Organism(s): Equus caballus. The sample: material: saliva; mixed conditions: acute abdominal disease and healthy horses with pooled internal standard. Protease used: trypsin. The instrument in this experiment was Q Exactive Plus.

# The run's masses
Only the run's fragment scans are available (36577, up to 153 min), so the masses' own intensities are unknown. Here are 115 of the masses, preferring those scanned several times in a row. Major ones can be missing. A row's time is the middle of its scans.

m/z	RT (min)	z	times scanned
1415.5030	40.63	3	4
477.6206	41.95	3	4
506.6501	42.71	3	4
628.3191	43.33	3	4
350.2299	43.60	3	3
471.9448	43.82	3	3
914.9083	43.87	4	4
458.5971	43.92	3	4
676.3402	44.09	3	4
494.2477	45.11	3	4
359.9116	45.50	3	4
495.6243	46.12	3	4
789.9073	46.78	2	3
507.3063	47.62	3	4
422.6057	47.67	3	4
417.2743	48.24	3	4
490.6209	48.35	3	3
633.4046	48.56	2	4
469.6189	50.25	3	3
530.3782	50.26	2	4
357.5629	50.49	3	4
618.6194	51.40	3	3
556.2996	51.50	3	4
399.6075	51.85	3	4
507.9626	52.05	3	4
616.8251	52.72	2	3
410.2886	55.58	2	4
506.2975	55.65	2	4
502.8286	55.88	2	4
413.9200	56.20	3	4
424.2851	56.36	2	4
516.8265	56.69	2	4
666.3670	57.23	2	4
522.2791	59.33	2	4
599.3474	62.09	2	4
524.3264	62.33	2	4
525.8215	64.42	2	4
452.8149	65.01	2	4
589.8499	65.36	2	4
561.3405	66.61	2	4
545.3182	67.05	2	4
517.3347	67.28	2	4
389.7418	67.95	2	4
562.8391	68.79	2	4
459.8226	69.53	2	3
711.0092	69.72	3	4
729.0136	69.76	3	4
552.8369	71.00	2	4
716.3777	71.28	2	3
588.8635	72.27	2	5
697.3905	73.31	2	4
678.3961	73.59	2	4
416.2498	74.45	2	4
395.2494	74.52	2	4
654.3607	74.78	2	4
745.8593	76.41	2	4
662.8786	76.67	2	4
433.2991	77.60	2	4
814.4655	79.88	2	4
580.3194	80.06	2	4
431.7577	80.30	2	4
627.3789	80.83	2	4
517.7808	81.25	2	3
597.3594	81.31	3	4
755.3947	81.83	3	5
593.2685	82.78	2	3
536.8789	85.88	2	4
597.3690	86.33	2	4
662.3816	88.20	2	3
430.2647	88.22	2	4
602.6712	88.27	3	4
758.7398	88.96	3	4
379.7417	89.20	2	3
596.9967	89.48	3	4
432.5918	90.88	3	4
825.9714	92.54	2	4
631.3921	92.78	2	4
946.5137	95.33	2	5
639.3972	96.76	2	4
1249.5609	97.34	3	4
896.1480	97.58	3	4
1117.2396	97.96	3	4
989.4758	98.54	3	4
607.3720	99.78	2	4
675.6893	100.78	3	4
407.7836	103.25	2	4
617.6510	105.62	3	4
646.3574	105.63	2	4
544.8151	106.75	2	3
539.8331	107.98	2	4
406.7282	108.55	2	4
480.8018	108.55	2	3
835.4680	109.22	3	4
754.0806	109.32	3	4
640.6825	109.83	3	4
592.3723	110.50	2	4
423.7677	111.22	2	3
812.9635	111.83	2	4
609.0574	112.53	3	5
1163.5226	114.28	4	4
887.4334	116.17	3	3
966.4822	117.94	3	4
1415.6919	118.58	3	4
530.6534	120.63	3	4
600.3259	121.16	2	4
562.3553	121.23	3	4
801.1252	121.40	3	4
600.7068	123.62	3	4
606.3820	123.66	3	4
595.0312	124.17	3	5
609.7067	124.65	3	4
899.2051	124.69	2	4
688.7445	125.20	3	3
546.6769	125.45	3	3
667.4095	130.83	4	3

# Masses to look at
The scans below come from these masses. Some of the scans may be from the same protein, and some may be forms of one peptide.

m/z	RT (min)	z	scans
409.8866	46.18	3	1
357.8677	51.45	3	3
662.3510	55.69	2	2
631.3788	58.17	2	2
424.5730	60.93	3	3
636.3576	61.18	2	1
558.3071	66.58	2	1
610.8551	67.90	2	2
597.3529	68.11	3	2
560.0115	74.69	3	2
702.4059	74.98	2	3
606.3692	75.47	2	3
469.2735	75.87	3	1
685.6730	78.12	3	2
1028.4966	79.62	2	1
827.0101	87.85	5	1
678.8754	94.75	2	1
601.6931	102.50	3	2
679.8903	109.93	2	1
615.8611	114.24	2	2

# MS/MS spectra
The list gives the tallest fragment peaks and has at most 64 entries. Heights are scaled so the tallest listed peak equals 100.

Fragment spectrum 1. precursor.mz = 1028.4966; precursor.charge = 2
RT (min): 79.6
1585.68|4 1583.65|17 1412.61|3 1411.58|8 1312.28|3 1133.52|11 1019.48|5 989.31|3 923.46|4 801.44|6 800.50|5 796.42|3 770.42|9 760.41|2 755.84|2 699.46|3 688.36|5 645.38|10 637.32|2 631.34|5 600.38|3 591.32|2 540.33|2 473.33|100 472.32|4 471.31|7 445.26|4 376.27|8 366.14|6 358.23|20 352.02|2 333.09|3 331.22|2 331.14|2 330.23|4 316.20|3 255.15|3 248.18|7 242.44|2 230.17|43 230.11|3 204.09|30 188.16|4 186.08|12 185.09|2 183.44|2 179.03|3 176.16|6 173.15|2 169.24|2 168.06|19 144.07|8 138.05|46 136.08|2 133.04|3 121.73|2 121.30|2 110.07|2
Ions assigned: y1 = 376.27; y2 = 473.33; y4 = 645.38; y5 = 760.41; y6 = 923.46; y12 = 1585.68; b1 = 358.23; b2 = 471.31; b3 = 631.34; b4 = 688.36; b5 = 801.44; b8 = 1133.52; b12 = 1583.65; a1 = 330.23; precursor-H2O^2 = 1019.48; internal LC[Carbamidomethyl]G = 331.14; internal C[Carbamidomethyl]GD = 333.09; C(cam) immonium = 133.04; Y immonium = 136.08; cleaved tag = 230.17
Peptide call: [TMT6plex]-QLC[Carbamidomethyl]GLC[Carbamidomethyl]GDYN[Deamidated]GDPK[TMT6plex]
Confidence in the match: near certain
Source protein: Fc gamma binding protein (FCGBP, A0A3Q2I7S8)

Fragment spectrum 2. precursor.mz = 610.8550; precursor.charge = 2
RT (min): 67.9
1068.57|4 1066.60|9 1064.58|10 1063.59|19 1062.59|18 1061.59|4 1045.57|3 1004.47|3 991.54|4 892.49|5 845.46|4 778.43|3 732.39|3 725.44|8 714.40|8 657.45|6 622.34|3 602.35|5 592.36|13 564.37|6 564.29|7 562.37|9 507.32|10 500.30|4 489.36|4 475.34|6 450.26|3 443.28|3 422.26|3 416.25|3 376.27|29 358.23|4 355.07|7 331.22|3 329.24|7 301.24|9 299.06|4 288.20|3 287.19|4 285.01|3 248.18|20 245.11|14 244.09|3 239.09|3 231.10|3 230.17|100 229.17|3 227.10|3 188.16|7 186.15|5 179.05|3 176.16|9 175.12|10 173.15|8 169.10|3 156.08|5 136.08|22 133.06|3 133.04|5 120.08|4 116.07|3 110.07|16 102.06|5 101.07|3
Ions assigned: y1 = 376.27; y2 = 507.32; y3 = 622.34; y5 = 778.43; y6 = 892.49; b1 = 329.24; b2 = 443.28; b3 = 500.30; b5 = 714.40; a1 = 301.24; precursor-NH3^2 = 602.35; cleaved tag = 230.17
Peptide call: [TMT6plex]-VNGVDMK[TMT6plex]
Confidence in the match: near certain
Source protein: Fc gamma binding protein (FCGBP, A0A3Q2I7S8)

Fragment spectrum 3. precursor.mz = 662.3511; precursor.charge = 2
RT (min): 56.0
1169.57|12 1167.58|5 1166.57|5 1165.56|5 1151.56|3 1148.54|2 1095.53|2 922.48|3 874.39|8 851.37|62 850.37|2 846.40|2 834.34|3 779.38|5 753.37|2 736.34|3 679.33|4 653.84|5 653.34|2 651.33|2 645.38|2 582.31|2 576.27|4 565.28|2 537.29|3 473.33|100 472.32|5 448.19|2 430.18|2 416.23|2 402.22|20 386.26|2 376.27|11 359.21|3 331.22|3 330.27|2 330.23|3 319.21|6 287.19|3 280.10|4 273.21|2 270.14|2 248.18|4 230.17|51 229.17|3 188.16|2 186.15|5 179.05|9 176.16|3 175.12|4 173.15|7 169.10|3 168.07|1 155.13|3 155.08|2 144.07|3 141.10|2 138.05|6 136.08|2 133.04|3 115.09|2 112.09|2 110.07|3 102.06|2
Compared with scan 1, the neutral mass is about 732.29 Da lighter. The peaks in common include scan 1's y1, y2 and y4. Shifted by that mass: scan 1's b12 to 851.37 (b6 here).
Ions assigned: y1 = 376.27; y2 = 473.33; y4 = 645.38; y6 = 922.48; b1 = 287.19; b2 = 402.22; b3 = 565.28; b4 = 679.33; b5 = 736.34; b6 = 851.37; b6-NH3 = 834.34; a3 = 537.29; a4 = 651.33; precursor-H2O^2 = 653.34; precursor-NH3^2 = 653.84; Y immonium = 136.08; cleaved tag = 230.17
Peptide call: [TMT6plex]-GDYNGDPK[TMT6plex]
Confidence in the match: near certain
Source protein: Fc gamma binding protein (FCGBP, A0A3Q2I7S8)

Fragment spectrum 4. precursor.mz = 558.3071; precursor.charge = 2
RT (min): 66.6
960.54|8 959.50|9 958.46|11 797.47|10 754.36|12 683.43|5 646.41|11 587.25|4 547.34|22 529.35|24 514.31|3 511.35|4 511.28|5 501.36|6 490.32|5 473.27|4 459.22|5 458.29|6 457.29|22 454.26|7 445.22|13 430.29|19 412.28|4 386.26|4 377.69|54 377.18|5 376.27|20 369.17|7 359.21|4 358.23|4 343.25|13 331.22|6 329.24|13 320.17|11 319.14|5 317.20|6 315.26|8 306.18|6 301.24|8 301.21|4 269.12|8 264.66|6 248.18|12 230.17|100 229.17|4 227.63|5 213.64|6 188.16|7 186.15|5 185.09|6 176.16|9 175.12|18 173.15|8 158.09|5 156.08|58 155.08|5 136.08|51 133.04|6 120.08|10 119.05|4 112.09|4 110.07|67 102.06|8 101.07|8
Ions assigned: y1 = 156.08; y2 = 319.14; y5 = 587.25; b1 = 329.24; b2 = 430.29; b3 = 529.35; b5 = 683.43; b6 = 797.47; b7 = 960.54; b2-H2O = 412.28; b3-H2O = 511.35; a1 = 301.24; a3 = 501.36; internal PGN = 269.12; H immonium = 110.07; Y immonium = 136.08; cleaved tag = 230.17
Peptide call: [TMT6plex]-VTVPGNYH
Confidence in the match: near certain
Source protein: Fc gamma binding protein (FCGBP, A0A3Q2I7S8)

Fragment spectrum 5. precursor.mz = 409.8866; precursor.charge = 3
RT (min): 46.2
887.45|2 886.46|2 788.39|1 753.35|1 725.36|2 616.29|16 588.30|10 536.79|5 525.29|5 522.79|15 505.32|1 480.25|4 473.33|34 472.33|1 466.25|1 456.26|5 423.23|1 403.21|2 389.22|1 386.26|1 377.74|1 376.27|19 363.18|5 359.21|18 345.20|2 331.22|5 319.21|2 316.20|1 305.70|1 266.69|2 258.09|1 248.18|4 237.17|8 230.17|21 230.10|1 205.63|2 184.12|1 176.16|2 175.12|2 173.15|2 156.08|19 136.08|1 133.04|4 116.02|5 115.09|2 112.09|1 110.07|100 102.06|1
Ions assigned: y1 = 156.08; y4 = 423.23; b1 = 331.22; b5^2 = 403.21; b7^2 = 480.25; b8^2 = 536.79; b5-NH3 = 788.39; H immonium = 110.07; R-NH3 immonium = 112.09; C(cam) immonium = 133.04; cleaved tag = 230.17
Peptide call: [TMT6plex]-TC[Carbamidomethyl]GTRPGLH
Confidence in the match: toss-up
Source protein: Fc gamma binding protein (FCGBP, A0A3Q2I7S8), if the peptide is right

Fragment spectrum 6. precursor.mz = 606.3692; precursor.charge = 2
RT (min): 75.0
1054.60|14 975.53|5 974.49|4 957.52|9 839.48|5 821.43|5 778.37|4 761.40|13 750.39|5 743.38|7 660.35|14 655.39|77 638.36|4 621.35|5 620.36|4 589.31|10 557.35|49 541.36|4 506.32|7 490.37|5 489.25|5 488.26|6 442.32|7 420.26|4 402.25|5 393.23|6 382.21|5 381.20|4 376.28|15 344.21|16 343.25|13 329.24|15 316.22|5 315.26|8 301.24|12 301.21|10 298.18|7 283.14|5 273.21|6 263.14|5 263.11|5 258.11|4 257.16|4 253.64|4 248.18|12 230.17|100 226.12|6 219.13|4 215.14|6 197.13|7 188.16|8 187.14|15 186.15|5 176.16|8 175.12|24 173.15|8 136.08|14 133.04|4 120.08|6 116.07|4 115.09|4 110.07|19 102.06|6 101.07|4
Ions assigned: y1 = 175.12; y6 = 655.39; b1 = 329.24; b2 = 442.32; b3 = 557.35; b6 = 839.48; y2-NH3 = 257.16; y6-NH3 = 638.36; a1 = 301.24; internal PQG = 283.14; internal PQGV = 382.21; Q immonium = 101.07; cleaved tag = 230.17
Peptide call: [TMT6plex]-VLDPQGVVR
Confidence in the match: very likely
Source protein: Fc gamma binding protein (FCGBP, A0A3Q2I7S8)

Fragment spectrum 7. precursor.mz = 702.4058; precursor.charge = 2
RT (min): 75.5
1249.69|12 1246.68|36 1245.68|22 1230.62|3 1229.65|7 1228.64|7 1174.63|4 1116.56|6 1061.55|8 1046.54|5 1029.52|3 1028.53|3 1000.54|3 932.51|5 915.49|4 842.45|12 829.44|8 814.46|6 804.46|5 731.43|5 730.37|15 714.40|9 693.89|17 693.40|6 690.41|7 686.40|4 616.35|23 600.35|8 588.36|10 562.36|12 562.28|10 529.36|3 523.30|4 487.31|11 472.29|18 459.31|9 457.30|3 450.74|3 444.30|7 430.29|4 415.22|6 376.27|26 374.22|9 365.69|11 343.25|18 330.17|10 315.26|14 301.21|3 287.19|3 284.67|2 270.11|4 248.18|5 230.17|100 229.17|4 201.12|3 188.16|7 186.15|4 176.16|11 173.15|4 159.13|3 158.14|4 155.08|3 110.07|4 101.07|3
Ions assigned: y1 = 376.27; y2 = 562.36; y3 = 690.41; y4 = 804.46; y5 = 932.51; y6 = 1061.55; b1 = 343.25; b2 = 472.29; b3 = 600.35; b4 = 714.40; b5 = 842.45; b6 = 1028.53; y5-NH3 = 915.49; a1 = 315.26; a2 = 444.30; a4 = 686.40; a5 = 814.46; a6 = 1000.54; precursor-H2O^2 = 693.40; precursor-NH3^2 = 693.89; Q immonium = 101.07; cleaved tag = 230.17; b6 M+1 = 1029.52
Peptide call: [TMT6plex]-LEQNQWK[TMT6plex]
Confidence in the match: near certain
Source protein: Fc gamma binding protein (FCGBP, A0A3Q2I7S8)

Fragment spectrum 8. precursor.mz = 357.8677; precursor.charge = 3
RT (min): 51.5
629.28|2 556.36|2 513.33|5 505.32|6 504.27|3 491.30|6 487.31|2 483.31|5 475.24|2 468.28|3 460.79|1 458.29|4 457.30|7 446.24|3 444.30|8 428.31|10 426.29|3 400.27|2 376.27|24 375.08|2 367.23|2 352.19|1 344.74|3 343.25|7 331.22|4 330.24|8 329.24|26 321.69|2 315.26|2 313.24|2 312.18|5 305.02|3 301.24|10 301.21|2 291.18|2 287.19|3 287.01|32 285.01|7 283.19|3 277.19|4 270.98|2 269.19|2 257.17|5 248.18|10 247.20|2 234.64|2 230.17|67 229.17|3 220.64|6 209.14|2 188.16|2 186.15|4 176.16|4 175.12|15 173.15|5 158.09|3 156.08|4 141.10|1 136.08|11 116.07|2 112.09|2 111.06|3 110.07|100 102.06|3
Ions assigned: y1 = 175.12; y2 = 312.18; y3 = 475.24; b1 = 329.24; b2 = 426.29; b3 = 483.31; y1-NH3 = 158.09; y5-NH3 = 629.28; a1 = 301.24; precursor-NH3^3 = 352.19; H immonium = 110.07; R-NH3 immonium = 112.09; Y immonium = 136.08; cleaved tag = 230.17
Peptide call: [TMT6plex]-VPGNYHR
Confidence in the match: near certain
Source protein: Fc gamma binding protein (FCGBP, A0A3Q2I7S8)

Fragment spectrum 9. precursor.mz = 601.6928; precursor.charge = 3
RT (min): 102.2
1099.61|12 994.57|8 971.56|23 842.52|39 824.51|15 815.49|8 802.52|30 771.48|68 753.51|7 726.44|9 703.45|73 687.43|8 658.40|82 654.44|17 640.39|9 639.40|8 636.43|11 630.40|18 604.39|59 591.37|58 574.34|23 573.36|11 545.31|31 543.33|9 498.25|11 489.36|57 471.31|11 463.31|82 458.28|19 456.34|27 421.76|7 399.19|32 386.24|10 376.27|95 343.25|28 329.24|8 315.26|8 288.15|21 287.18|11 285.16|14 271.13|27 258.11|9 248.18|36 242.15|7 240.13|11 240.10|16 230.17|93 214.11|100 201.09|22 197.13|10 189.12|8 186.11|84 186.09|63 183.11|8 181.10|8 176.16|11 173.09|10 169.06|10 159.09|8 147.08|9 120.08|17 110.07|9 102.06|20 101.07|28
Ions assigned: y1 = 376.27; y2 = 463.31; y3 = 591.37; b1 = 343.25; b2 = 458.28; b3 = 545.31; b4 = 658.40; b5 = 771.48; b6 = 842.52; b7 = 971.56; b8 = 1099.61; y3-H2O = 573.36; y3-NH3 = 574.34; y3-H2O^2 = 287.18; y4-NH3 = 687.43; b4-H2O = 640.39; b6-H2O = 824.51; a1 = 315.26; a4 = 630.40; Q immonium = 101.07; E immonium = 102.06; cleaved tag = 230.17
Peptide call: [TMT6plex]-LDSLLAEQLQSK[TMT6plex]
Confidence in the match: near certain
Source protein: Fc gamma binding protein (FCGBP, A0A3Q2I7S8)

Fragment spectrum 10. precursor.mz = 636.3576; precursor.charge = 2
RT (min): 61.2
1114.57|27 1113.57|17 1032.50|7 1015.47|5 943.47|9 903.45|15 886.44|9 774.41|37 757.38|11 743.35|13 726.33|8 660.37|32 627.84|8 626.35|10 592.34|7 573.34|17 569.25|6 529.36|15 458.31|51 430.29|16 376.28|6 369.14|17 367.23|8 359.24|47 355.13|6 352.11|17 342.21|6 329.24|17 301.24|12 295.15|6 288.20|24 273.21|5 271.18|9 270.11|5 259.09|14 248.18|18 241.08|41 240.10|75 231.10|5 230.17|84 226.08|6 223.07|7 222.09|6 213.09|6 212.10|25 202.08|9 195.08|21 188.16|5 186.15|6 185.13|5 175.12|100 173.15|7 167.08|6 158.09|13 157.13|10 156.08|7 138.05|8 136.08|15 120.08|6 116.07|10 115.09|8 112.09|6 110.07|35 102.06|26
Relative to scan 4, this peptide measures about 156.10 Da heavier. Shared peaks include scan 4's b1, b2 and b3. Shifted by that mass: that scan's y5 to 743.35 (y6 here).
Ions assigned: y1 = 175.12; y4^2 = 295.15; y6 = 743.35; y8 = 943.47; b1 = 329.24; b2 = 430.29; b3 = 529.36; y1-NH3 = 158.09; y6-NH3 = 726.33; a1 = 301.24; precursor-NH3^2 = 627.84; internal PGNYH = 569.25; H immonium = 110.07; R-NH3 immonium = 112.09; Y immonium = 136.08; cleaved tag = 230.17
Peptide call: [TMT6plex]-VTVPGNYHR
Confidence in the match: very likely
Source protein: Fc gamma binding protein (FCGBP, A0A3Q2I7S8)

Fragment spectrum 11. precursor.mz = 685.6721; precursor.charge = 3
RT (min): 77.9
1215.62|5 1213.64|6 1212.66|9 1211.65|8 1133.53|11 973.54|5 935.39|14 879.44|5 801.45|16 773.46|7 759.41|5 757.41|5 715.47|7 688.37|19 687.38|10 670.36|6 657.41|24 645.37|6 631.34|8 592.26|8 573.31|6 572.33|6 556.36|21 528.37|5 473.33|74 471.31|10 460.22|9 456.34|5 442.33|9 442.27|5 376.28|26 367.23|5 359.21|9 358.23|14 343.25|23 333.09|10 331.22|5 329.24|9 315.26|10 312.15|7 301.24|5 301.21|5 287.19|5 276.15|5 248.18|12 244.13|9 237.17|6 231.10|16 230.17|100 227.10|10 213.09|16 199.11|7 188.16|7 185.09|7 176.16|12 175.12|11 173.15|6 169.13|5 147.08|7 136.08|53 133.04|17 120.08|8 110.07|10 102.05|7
Against scan 1, this peptide measures about 0.98 Da lighter. Shared peaks include that scan's b1, b2, b3, b4, b5, b8, y1 and y2. Shifted by that mass: that scan's y5 to 759.41.
Ions assigned: y1 = 376.28; y2 = 473.33; y2^2 = 237.17; y5 = 759.41; b1 = 358.23; b2 = 471.31; b3 = 631.34; b4 = 688.37; b5 = 801.45; b8 = 1133.53; a5 = 773.46; internal C[Carbamidomethyl]GD = 333.09; C(cam) immonium = 133.04; Y immonium = 136.08; cleaved tag = 230.17
Peptide call: [TMT6plex]-QLC[Carbamidomethyl]GLC[Carbamidomethyl]GDYNGDPK[TMT6plex]
Confidence in the match: near certain
Source protein: Fc gamma binding protein (FCGBP, A0A3Q2I7S8)

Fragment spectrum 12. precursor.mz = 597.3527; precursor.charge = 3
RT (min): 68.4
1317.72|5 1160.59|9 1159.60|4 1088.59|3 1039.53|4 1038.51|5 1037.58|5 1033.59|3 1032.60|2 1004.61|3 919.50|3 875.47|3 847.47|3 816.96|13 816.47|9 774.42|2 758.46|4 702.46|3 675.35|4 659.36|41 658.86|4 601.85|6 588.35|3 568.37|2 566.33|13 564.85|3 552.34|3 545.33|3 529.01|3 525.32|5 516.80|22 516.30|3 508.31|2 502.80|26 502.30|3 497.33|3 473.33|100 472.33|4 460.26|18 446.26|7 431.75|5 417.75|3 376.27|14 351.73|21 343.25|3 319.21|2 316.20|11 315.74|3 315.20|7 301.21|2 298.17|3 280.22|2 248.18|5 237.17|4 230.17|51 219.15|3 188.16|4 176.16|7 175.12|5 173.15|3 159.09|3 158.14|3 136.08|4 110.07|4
Ions assigned: y1 = 376.27; y2 = 473.33; y2^2 = 237.17; y3 = 588.35; y5 = 758.46; y8 = 1088.59; b2^2 = 351.73; b3^2 = 431.75; b4 = 919.50; b4^2 = 460.26; b5 = 1032.60; b5^2 = 516.80; b6^2 = 566.33; b7^2 = 601.85; b8 = 1317.72; b8^2 = 659.36; cleaved tag = 230.17; b5 M+1 = 1033.59
Peptide call: [TMT6plex]-K[TMT6plex]DC[Carbamidomethyl]GIVADPK[TMT6plex]
Confidence in the match: near certain
Source protein: Fc gamma binding protein (FCGBP, A0A3Q2I7S8)

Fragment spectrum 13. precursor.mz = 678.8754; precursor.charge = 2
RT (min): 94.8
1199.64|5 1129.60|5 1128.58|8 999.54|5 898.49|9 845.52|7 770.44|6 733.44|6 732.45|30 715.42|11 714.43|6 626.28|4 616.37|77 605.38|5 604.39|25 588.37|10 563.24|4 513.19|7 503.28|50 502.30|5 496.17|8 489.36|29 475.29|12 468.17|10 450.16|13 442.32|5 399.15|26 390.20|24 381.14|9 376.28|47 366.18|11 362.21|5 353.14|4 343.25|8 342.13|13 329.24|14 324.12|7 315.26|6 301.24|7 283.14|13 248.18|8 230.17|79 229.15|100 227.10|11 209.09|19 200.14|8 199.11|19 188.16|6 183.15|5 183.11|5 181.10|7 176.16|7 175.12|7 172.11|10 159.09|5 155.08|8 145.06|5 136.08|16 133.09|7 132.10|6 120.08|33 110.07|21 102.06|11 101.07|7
Ions assigned: y1 = 132.10; y2 = 229.15; b1 = 390.20; b2 = 503.28; b3 = 616.37; b5 = 770.44; b6 = 898.49; b7 = 999.54; b8 = 1128.58; a1 = 362.21; a2 = 475.29; a3 = 588.37; internal PGQ = 283.14; Q immonium = 101.07; E immonium = 102.06; cleaved tag = 230.17
Peptide call: [TMT6plex]-C[Carbamidomethyl]LLPGQTEPL
Confidence in the match: near certain
Source protein: Fc gamma binding protein (FCGBP, A0A3Q2I7S8)

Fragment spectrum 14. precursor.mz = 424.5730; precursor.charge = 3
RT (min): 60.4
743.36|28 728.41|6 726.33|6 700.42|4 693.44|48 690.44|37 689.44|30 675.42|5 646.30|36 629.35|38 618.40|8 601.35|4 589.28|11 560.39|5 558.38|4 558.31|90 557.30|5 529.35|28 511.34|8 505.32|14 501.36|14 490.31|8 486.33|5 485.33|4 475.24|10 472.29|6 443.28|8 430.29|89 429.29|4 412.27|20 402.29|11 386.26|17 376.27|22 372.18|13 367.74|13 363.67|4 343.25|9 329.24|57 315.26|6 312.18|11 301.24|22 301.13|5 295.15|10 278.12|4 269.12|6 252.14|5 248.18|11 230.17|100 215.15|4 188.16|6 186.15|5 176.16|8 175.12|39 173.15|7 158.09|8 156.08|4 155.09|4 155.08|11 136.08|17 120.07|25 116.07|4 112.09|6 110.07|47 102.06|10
The same neutral mass as scan 10, in a different charge state. Shared peaks include scan 10's b1, b2, b3, y1 and y6.
Ions assigned: y1 = 175.12; y2 = 312.18; y3 = 475.24; y4 = 589.28; y5 = 646.30; y6 = 743.36; y6^2 = 372.18; b1 = 329.24; b2 = 430.29; b3 = 529.35; y1-NH3 = 158.09; y6-NH3 = 726.33; y6-NH3^2 = 363.67; b2-H2O = 412.27; b3-H2O = 511.34; a1 = 301.24; a2 = 402.29; a3 = 501.36; internal PG = 155.08; internal PGN = 269.12; internal YH = 301.13; H immonium = 110.07; R-NH3 immonium = 112.09; Y immonium = 136.08; cleaved tag = 230.17
Peptide call: [TMT6plex]-VTVPGNYHR
Confidence in the match: near certain
Source protein: Fc gamma binding protein (FCGBP, A0A3Q2I7S8)

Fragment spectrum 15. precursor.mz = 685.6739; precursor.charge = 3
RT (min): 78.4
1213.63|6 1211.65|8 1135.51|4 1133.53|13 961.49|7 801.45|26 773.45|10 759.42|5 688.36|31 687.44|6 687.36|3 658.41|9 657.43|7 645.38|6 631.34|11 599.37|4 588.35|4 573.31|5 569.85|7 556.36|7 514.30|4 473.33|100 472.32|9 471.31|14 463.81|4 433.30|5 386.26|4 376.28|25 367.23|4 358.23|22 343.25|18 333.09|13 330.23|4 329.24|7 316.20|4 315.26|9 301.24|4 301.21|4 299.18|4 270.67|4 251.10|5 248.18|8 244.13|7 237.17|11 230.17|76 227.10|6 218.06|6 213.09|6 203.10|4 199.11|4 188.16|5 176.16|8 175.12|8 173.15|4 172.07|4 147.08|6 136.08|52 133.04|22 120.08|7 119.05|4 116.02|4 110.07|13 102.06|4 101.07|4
The same precursor as scan 11. The peaks in common include scan 11's b3, b4, b5, b8, y1, y2, y2^2 and y5.
Ions assigned: y1 = 376.28; y2 = 473.33; y2^2 = 237.17; y4 = 645.38; y5 = 759.42; b1 = 358.23; b2 = 471.31; b3 = 631.34; b4 = 688.36; b5 = 801.45; b6 = 961.49; b8 = 1133.53; a1 = 330.23; a5 = 773.45; internal NG = 172.07; internal DP = 213.09; internal C[Carbamidomethyl]G = 218.06; internal C[Carbamidomethyl]GD = 333.09; Q immonium = 101.07; C(cam) immonium = 133.04; Y immonium = 136.08; cleaved tag = 230.17
Peptide call: [TMT6plex]-QLC[Carbamidomethyl]GLC[Carbamidomethyl]GDYNGDPK[TMT6plex]
Confidence in the match: near certain
Source protein: Fc gamma binding protein (FCGBP, A0A3Q2I7S8)

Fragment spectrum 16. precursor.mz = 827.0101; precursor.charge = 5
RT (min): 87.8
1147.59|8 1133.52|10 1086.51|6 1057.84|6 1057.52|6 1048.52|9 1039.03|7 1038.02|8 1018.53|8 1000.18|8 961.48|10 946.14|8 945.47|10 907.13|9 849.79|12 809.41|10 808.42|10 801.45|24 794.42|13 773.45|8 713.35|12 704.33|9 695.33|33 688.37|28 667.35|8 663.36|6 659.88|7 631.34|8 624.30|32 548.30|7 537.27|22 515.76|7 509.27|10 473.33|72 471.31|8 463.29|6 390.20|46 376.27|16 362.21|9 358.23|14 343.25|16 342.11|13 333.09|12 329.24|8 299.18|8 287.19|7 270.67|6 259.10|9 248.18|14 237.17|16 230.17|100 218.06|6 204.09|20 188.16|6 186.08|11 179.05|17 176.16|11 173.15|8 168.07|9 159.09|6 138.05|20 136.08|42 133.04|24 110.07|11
Ions assigned: y1 = 376.27; y2 = 473.33; y2^2 = 237.17; y8 = 1018.53; y17^3 = 849.79; y19^3 = 907.13; y20^3 = 945.47; b1 = 358.23; b2 = 471.31; b3 = 631.34; b4 = 688.37; b5 = 801.45; b6 = 961.48; b8 = 1133.52; y15-H2O^2 = 1038.02; a5 = 773.45; internal C[Carbamidomethyl]GD = 333.09; C(cam) immonium = 133.04; Y immonium = 136.08; cleaved tag = 230.17
Peptide call: [TMT6plex]-QLC[Carbamidomethyl]GLC[Carbamidomethyl]GDYN[Deamidated]GDPK[TMT6plex]DDFQK[TMT6plex]PDGSQASDPK[TMT6plex] selected as M+1
Confidence in the match: likely
Source protein: Fc gamma binding protein (FCGBP, A0A3Q2I7S8), if the peptide is right

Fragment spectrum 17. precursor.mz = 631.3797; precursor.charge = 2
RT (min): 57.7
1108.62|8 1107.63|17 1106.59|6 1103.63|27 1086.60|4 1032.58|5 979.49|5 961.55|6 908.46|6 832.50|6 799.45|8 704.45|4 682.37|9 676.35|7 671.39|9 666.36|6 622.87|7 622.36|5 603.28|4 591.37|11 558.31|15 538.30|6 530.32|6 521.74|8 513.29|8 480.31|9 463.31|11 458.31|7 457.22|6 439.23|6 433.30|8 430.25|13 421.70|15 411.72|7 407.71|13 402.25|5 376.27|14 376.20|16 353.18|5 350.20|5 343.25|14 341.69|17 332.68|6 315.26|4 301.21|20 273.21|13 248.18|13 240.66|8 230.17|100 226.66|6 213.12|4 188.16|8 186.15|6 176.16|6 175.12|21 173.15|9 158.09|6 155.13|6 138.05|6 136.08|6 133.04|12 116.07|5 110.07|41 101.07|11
Compared with scan 9, this peptide measures about 541.31 Da lighter. Shared peaks include scan 9's y1, y2 and y3. Moved by the same mass: scan 9's b6 to 301.21 (b1 here), b7 to 430.25 (b2 here), b8 to 558.31 (b3 here).
Ions assigned: y1 = 376.27; y2 = 463.31; y3 = 591.37; y4 = 704.45; y5 = 832.50; y6 = 961.55; b1 = 301.21; b2 = 430.25; b3 = 558.31; b4 = 671.39; b5 = 799.45; a1 = 273.21; a2 = 402.25; a3 = 530.32; precursor-H2O^2 = 622.36; precursor-NH3^2 = 622.87; Q immonium = 101.07; cleaved tag = 230.17
Peptide call: [TMT6plex]-AEQLQSK[TMT6plex]
Confidence in the match: near certain
Source protein: Fc gamma binding protein (FCGBP, A0A3Q2I7S8)

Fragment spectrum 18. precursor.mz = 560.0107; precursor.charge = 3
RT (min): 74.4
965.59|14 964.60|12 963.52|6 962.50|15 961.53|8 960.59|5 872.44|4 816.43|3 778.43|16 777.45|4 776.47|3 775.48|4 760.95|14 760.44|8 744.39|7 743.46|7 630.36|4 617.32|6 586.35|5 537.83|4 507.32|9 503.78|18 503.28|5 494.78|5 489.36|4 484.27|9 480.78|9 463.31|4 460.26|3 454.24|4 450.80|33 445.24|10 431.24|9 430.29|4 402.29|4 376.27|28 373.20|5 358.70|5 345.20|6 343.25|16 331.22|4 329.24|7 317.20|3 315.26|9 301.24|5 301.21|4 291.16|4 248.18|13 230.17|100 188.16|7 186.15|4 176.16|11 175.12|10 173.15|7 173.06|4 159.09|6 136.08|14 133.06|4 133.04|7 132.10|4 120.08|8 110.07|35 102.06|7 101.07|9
Compared with scan 2, the neutral mass is about 457.31 Da heavier. Recurring here: scan 2's b1, y1, y2 and y5.
Ions assigned: y1 = 376.27; y2 = 507.32; y5 = 778.43; b1 = 329.24; b4^2 = 450.80; b7^2 = 586.35; a1 = 301.24; cleaved tag = 230.17
Peptide call: [TMT6plex]-VK[TMT6plex]VN[Deamidated]GVDMK[TMT6plex]
Confidence in the match: very likely
Source protein: Fc gamma binding protein (FCGBP, A0A3Q2I7S8)

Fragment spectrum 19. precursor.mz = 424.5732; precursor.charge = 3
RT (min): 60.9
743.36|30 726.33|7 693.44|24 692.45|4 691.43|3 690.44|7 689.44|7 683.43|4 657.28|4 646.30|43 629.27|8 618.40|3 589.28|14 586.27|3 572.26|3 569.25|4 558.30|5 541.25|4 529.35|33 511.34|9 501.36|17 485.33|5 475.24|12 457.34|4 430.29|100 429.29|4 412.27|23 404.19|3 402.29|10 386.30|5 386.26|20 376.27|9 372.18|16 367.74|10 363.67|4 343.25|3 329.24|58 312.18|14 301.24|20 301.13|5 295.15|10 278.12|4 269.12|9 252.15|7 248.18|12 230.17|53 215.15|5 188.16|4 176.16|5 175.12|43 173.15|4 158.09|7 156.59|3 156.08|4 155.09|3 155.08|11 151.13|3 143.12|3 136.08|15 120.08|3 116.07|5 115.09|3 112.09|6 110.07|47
The same precursor as scan 14. Recurring here: scan 14's b3, y1, y2, y3, y4, y5, y6 and y6^2.
Ions assigned: y1 = 175.12; y2 = 312.18; y2^2 = 156.59; y3 = 475.24; y4 = 589.28; y5 = 646.30; y6 = 743.36; y6^2 = 372.18; b1 = 329.24; b2 = 430.29; b3 = 529.35; b5 = 683.43; y1-NH3 = 158.09; y4-NH3 = 572.26; y6-NH3 = 726.33; y6-NH3^2 = 363.67; b2-H2O = 412.27; b3-H2O = 511.34; a1 = 301.24; a2 = 402.29; a3 = 501.36; internal PG = 155.08; internal PGN = 269.12; internal YH = 301.13; internal PGNYH = 569.25; H immonium = 110.07; R-NH3 immonium = 112.09; Y immonium = 136.08; cleaved tag = 230.17
Peptide call: [TMT6plex]-VTVPGNYHR
Confidence in the match: near certain
Source protein: Fc gamma binding protein (FCGBP, A0A3Q2I7S8)

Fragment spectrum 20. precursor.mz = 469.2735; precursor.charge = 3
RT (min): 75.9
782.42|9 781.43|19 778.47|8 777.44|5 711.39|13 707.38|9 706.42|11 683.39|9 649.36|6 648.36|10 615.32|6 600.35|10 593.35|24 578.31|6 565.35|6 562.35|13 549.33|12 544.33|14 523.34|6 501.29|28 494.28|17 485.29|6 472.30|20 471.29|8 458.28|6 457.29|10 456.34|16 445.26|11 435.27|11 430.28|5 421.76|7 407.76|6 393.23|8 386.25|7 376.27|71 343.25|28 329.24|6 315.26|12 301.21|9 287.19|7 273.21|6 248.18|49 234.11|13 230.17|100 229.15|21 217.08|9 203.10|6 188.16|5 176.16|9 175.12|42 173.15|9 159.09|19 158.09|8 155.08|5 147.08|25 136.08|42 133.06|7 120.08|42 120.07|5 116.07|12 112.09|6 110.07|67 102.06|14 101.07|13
Ions assigned: y1 = 376.27; y2 = 562.35; b1 = 343.25; b2 = 472.30; b3 = 600.35; a1 = 315.26; Q immonium = 101.07; E immonium = 102.06; W immonium = 159.09; cleaved tag = 230.17
Peptide call: [TMT6plex]-LEQNQWK[TMT6plex] selected as M+2
Confidence in the match: very likely
Source protein: Fc gamma binding protein (FCGBP, A0A3Q2I7S8)

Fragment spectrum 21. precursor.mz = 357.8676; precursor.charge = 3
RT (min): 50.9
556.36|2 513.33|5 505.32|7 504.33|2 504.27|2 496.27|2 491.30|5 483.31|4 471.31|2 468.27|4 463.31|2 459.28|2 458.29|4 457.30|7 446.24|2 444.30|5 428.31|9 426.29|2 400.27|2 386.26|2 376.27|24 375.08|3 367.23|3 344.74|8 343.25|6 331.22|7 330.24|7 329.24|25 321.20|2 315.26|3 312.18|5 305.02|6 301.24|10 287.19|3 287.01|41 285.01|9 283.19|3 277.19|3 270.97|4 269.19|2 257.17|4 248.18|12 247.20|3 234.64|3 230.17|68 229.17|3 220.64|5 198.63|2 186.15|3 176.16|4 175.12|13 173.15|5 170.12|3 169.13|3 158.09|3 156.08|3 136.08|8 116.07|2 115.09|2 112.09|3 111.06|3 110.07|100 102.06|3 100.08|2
Ions assigned: y1 = 175.12; y2 = 312.18; b1 = 329.24; b2 = 426.29; b3 = 483.31; y1-NH3 = 158.09; a1 = 301.24; H immonium = 110.07; R-NH3 immonium = 112.09; Y immonium = 136.08; cleaved tag = 230.17
Peptide call: [TMT6plex]-VPGNYHR
Confidence in the match: long shot
Source protein: Fc gamma binding protein (FCGBP, A0A3Q2I7S8), if the peptide is right

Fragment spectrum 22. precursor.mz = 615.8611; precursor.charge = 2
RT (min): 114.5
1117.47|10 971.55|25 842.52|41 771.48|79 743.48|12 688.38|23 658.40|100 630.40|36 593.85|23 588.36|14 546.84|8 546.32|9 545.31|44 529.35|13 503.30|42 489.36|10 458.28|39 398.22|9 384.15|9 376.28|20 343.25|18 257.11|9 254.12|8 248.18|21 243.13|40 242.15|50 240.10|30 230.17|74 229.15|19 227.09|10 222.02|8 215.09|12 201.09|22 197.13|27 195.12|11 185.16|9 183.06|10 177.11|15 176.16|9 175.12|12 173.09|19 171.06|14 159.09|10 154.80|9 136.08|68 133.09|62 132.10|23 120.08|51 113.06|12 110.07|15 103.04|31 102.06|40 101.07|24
Against scan 9, this peptide measures about 572.35 Da lighter. Recurring here: scan 9's b1, b2, b3, b4, b5, b6 and b7.
Ions assigned: y1 = 132.10; b1 = 343.25; b2 = 458.28; b3 = 545.31; b4 = 658.40; b5 = 771.48; b6 = 842.52; b7 = 971.55; y2-H2O = 242.15; y2-NH3 = 243.13; a5 = 743.48; Q immonium = 101.07; E immonium = 102.06; cleaved tag = 230.17
Peptide call: [TMT6plex]-LDSLLAEQL
Confidence in the match: near certain
Source protein: Fc gamma binding protein (FCGBP, A0A3Q2I7S8)

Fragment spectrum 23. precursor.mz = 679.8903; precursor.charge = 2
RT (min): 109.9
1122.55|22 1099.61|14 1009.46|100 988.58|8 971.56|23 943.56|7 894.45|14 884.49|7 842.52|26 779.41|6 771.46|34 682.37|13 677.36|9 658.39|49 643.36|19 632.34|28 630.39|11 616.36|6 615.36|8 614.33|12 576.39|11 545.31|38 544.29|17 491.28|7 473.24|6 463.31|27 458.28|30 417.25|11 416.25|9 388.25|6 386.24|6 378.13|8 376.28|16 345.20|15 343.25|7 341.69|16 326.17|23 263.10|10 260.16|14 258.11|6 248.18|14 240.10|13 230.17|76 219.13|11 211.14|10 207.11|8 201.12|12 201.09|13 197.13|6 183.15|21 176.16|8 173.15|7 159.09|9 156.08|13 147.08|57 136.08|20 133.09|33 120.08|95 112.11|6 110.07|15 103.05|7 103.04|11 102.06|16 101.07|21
Compared with scan 22, this peptide measures about 128.06 Da heavier. Shared peaks include that scan's b1, b2, b3, b4, b6 and b7. Shifted by that mass: that scan's y1 to 260.16 (y2 here).
Ions assigned: y1 = 147.08; y2 = 260.16; b1 = 343.25; b2 = 458.28; b3 = 545.31; b4 = 658.39; b6 = 842.52; b7 = 971.56; b8 = 1099.61; a7 = 943.56; Q immonium = 101.07; E immonium = 102.06; cleaved tag = 230.17
Peptide call: [TMT6plex]-LDSLLAEQLQ
Confidence in the match: near certain
Source protein: Fc gamma binding protein (FCGBP, A0A3Q2I7S8)

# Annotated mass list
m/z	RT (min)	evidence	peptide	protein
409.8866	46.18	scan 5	[TMT6plex]-TC[Carbamidomethyl]GTRPGLH (only a guess)	FCGBP, if the peptide is right
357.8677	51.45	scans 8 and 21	[TMT6plex]-VPGNYHR	FCGBP
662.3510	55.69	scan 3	[TMT6plex]-GDYNGDPK[TMT6plex]	FCGBP
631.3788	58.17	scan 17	[TMT6plex]-AEQLQSK[TMT6plex]	FCGBP
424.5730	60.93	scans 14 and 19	[TMT6plex]-VTVPGNYHR	FCGBP
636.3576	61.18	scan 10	[TMT6plex]-VTVPGNYHR	FCGBP
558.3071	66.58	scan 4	[TMT6plex]-VTVPGNYH	FCGBP
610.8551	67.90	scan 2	[TMT6plex]-VNGVDMK[TMT6plex]	FCGBP
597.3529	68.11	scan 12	[TMT6plex]-K[TMT6plex]DC[Carbamidomethyl]GIVADPK[TMT6plex]	FCGBP
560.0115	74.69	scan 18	[TMT6plex]-VK[TMT6plex]VN[Deamidated]GVDMK[TMT6plex]	FCGBP
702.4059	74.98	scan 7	[TMT6plex]-LEQNQWK[TMT6plex]	FCGBP
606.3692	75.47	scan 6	[TMT6plex]-VLDPQGVVR	FCGBP
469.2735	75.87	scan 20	[TMT6plex]-LEQNQWK[TMT6plex] selected as M+2	FCGBP
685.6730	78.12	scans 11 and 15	[TMT6plex]-QLC[Carbamidomethyl]GLC[Carbamidomethyl]GDYNGDPK[TMT6plex]	FCGBP
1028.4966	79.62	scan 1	[TMT6plex]-QLC[Carbamidomethyl]GLC[Carbamidomethyl]GDYN[Deamidated]GDPK[TMT6plex]	FCGBP
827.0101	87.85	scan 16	[TMT6plex]-QLC[Carbamidomethyl]GLC[Carbamidomethyl]GDYN[Deamidated]GDPK[TMT6plex]DDFQK[TMT6plex]PDGSQASDPK[TMT6plex] selected as M+1 (uncertain)	FCGBP, if the peptide is right
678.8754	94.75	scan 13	[TMT6plex]-C[Carbamidomethyl]LLPGQTEPL	FCGBP
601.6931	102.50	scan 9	[TMT6plex]-LDSLLAEQLQSK[TMT6plex]	FCGBP
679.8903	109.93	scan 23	[TMT6plex]-LDSLLAEQLQ	FCGBP
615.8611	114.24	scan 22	[TMT6plex]-LDSLLAEQL	FCGBP

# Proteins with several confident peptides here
- Scans 1, 2, 3, 4, 6, 7, 8, 9, 10, 11, 12, 13, 14, 15, 17, 18, 19, 20, 22 and 23: 15 peptides of Fc gamma binding protein (FCGBP, A0A3Q2I7S8). These scans cover residues 754-775, 784-792, 799-808, 1025-1040 and 1079-1101 of its 2702 residues. Scans 5, 16 and 21 may belong here too.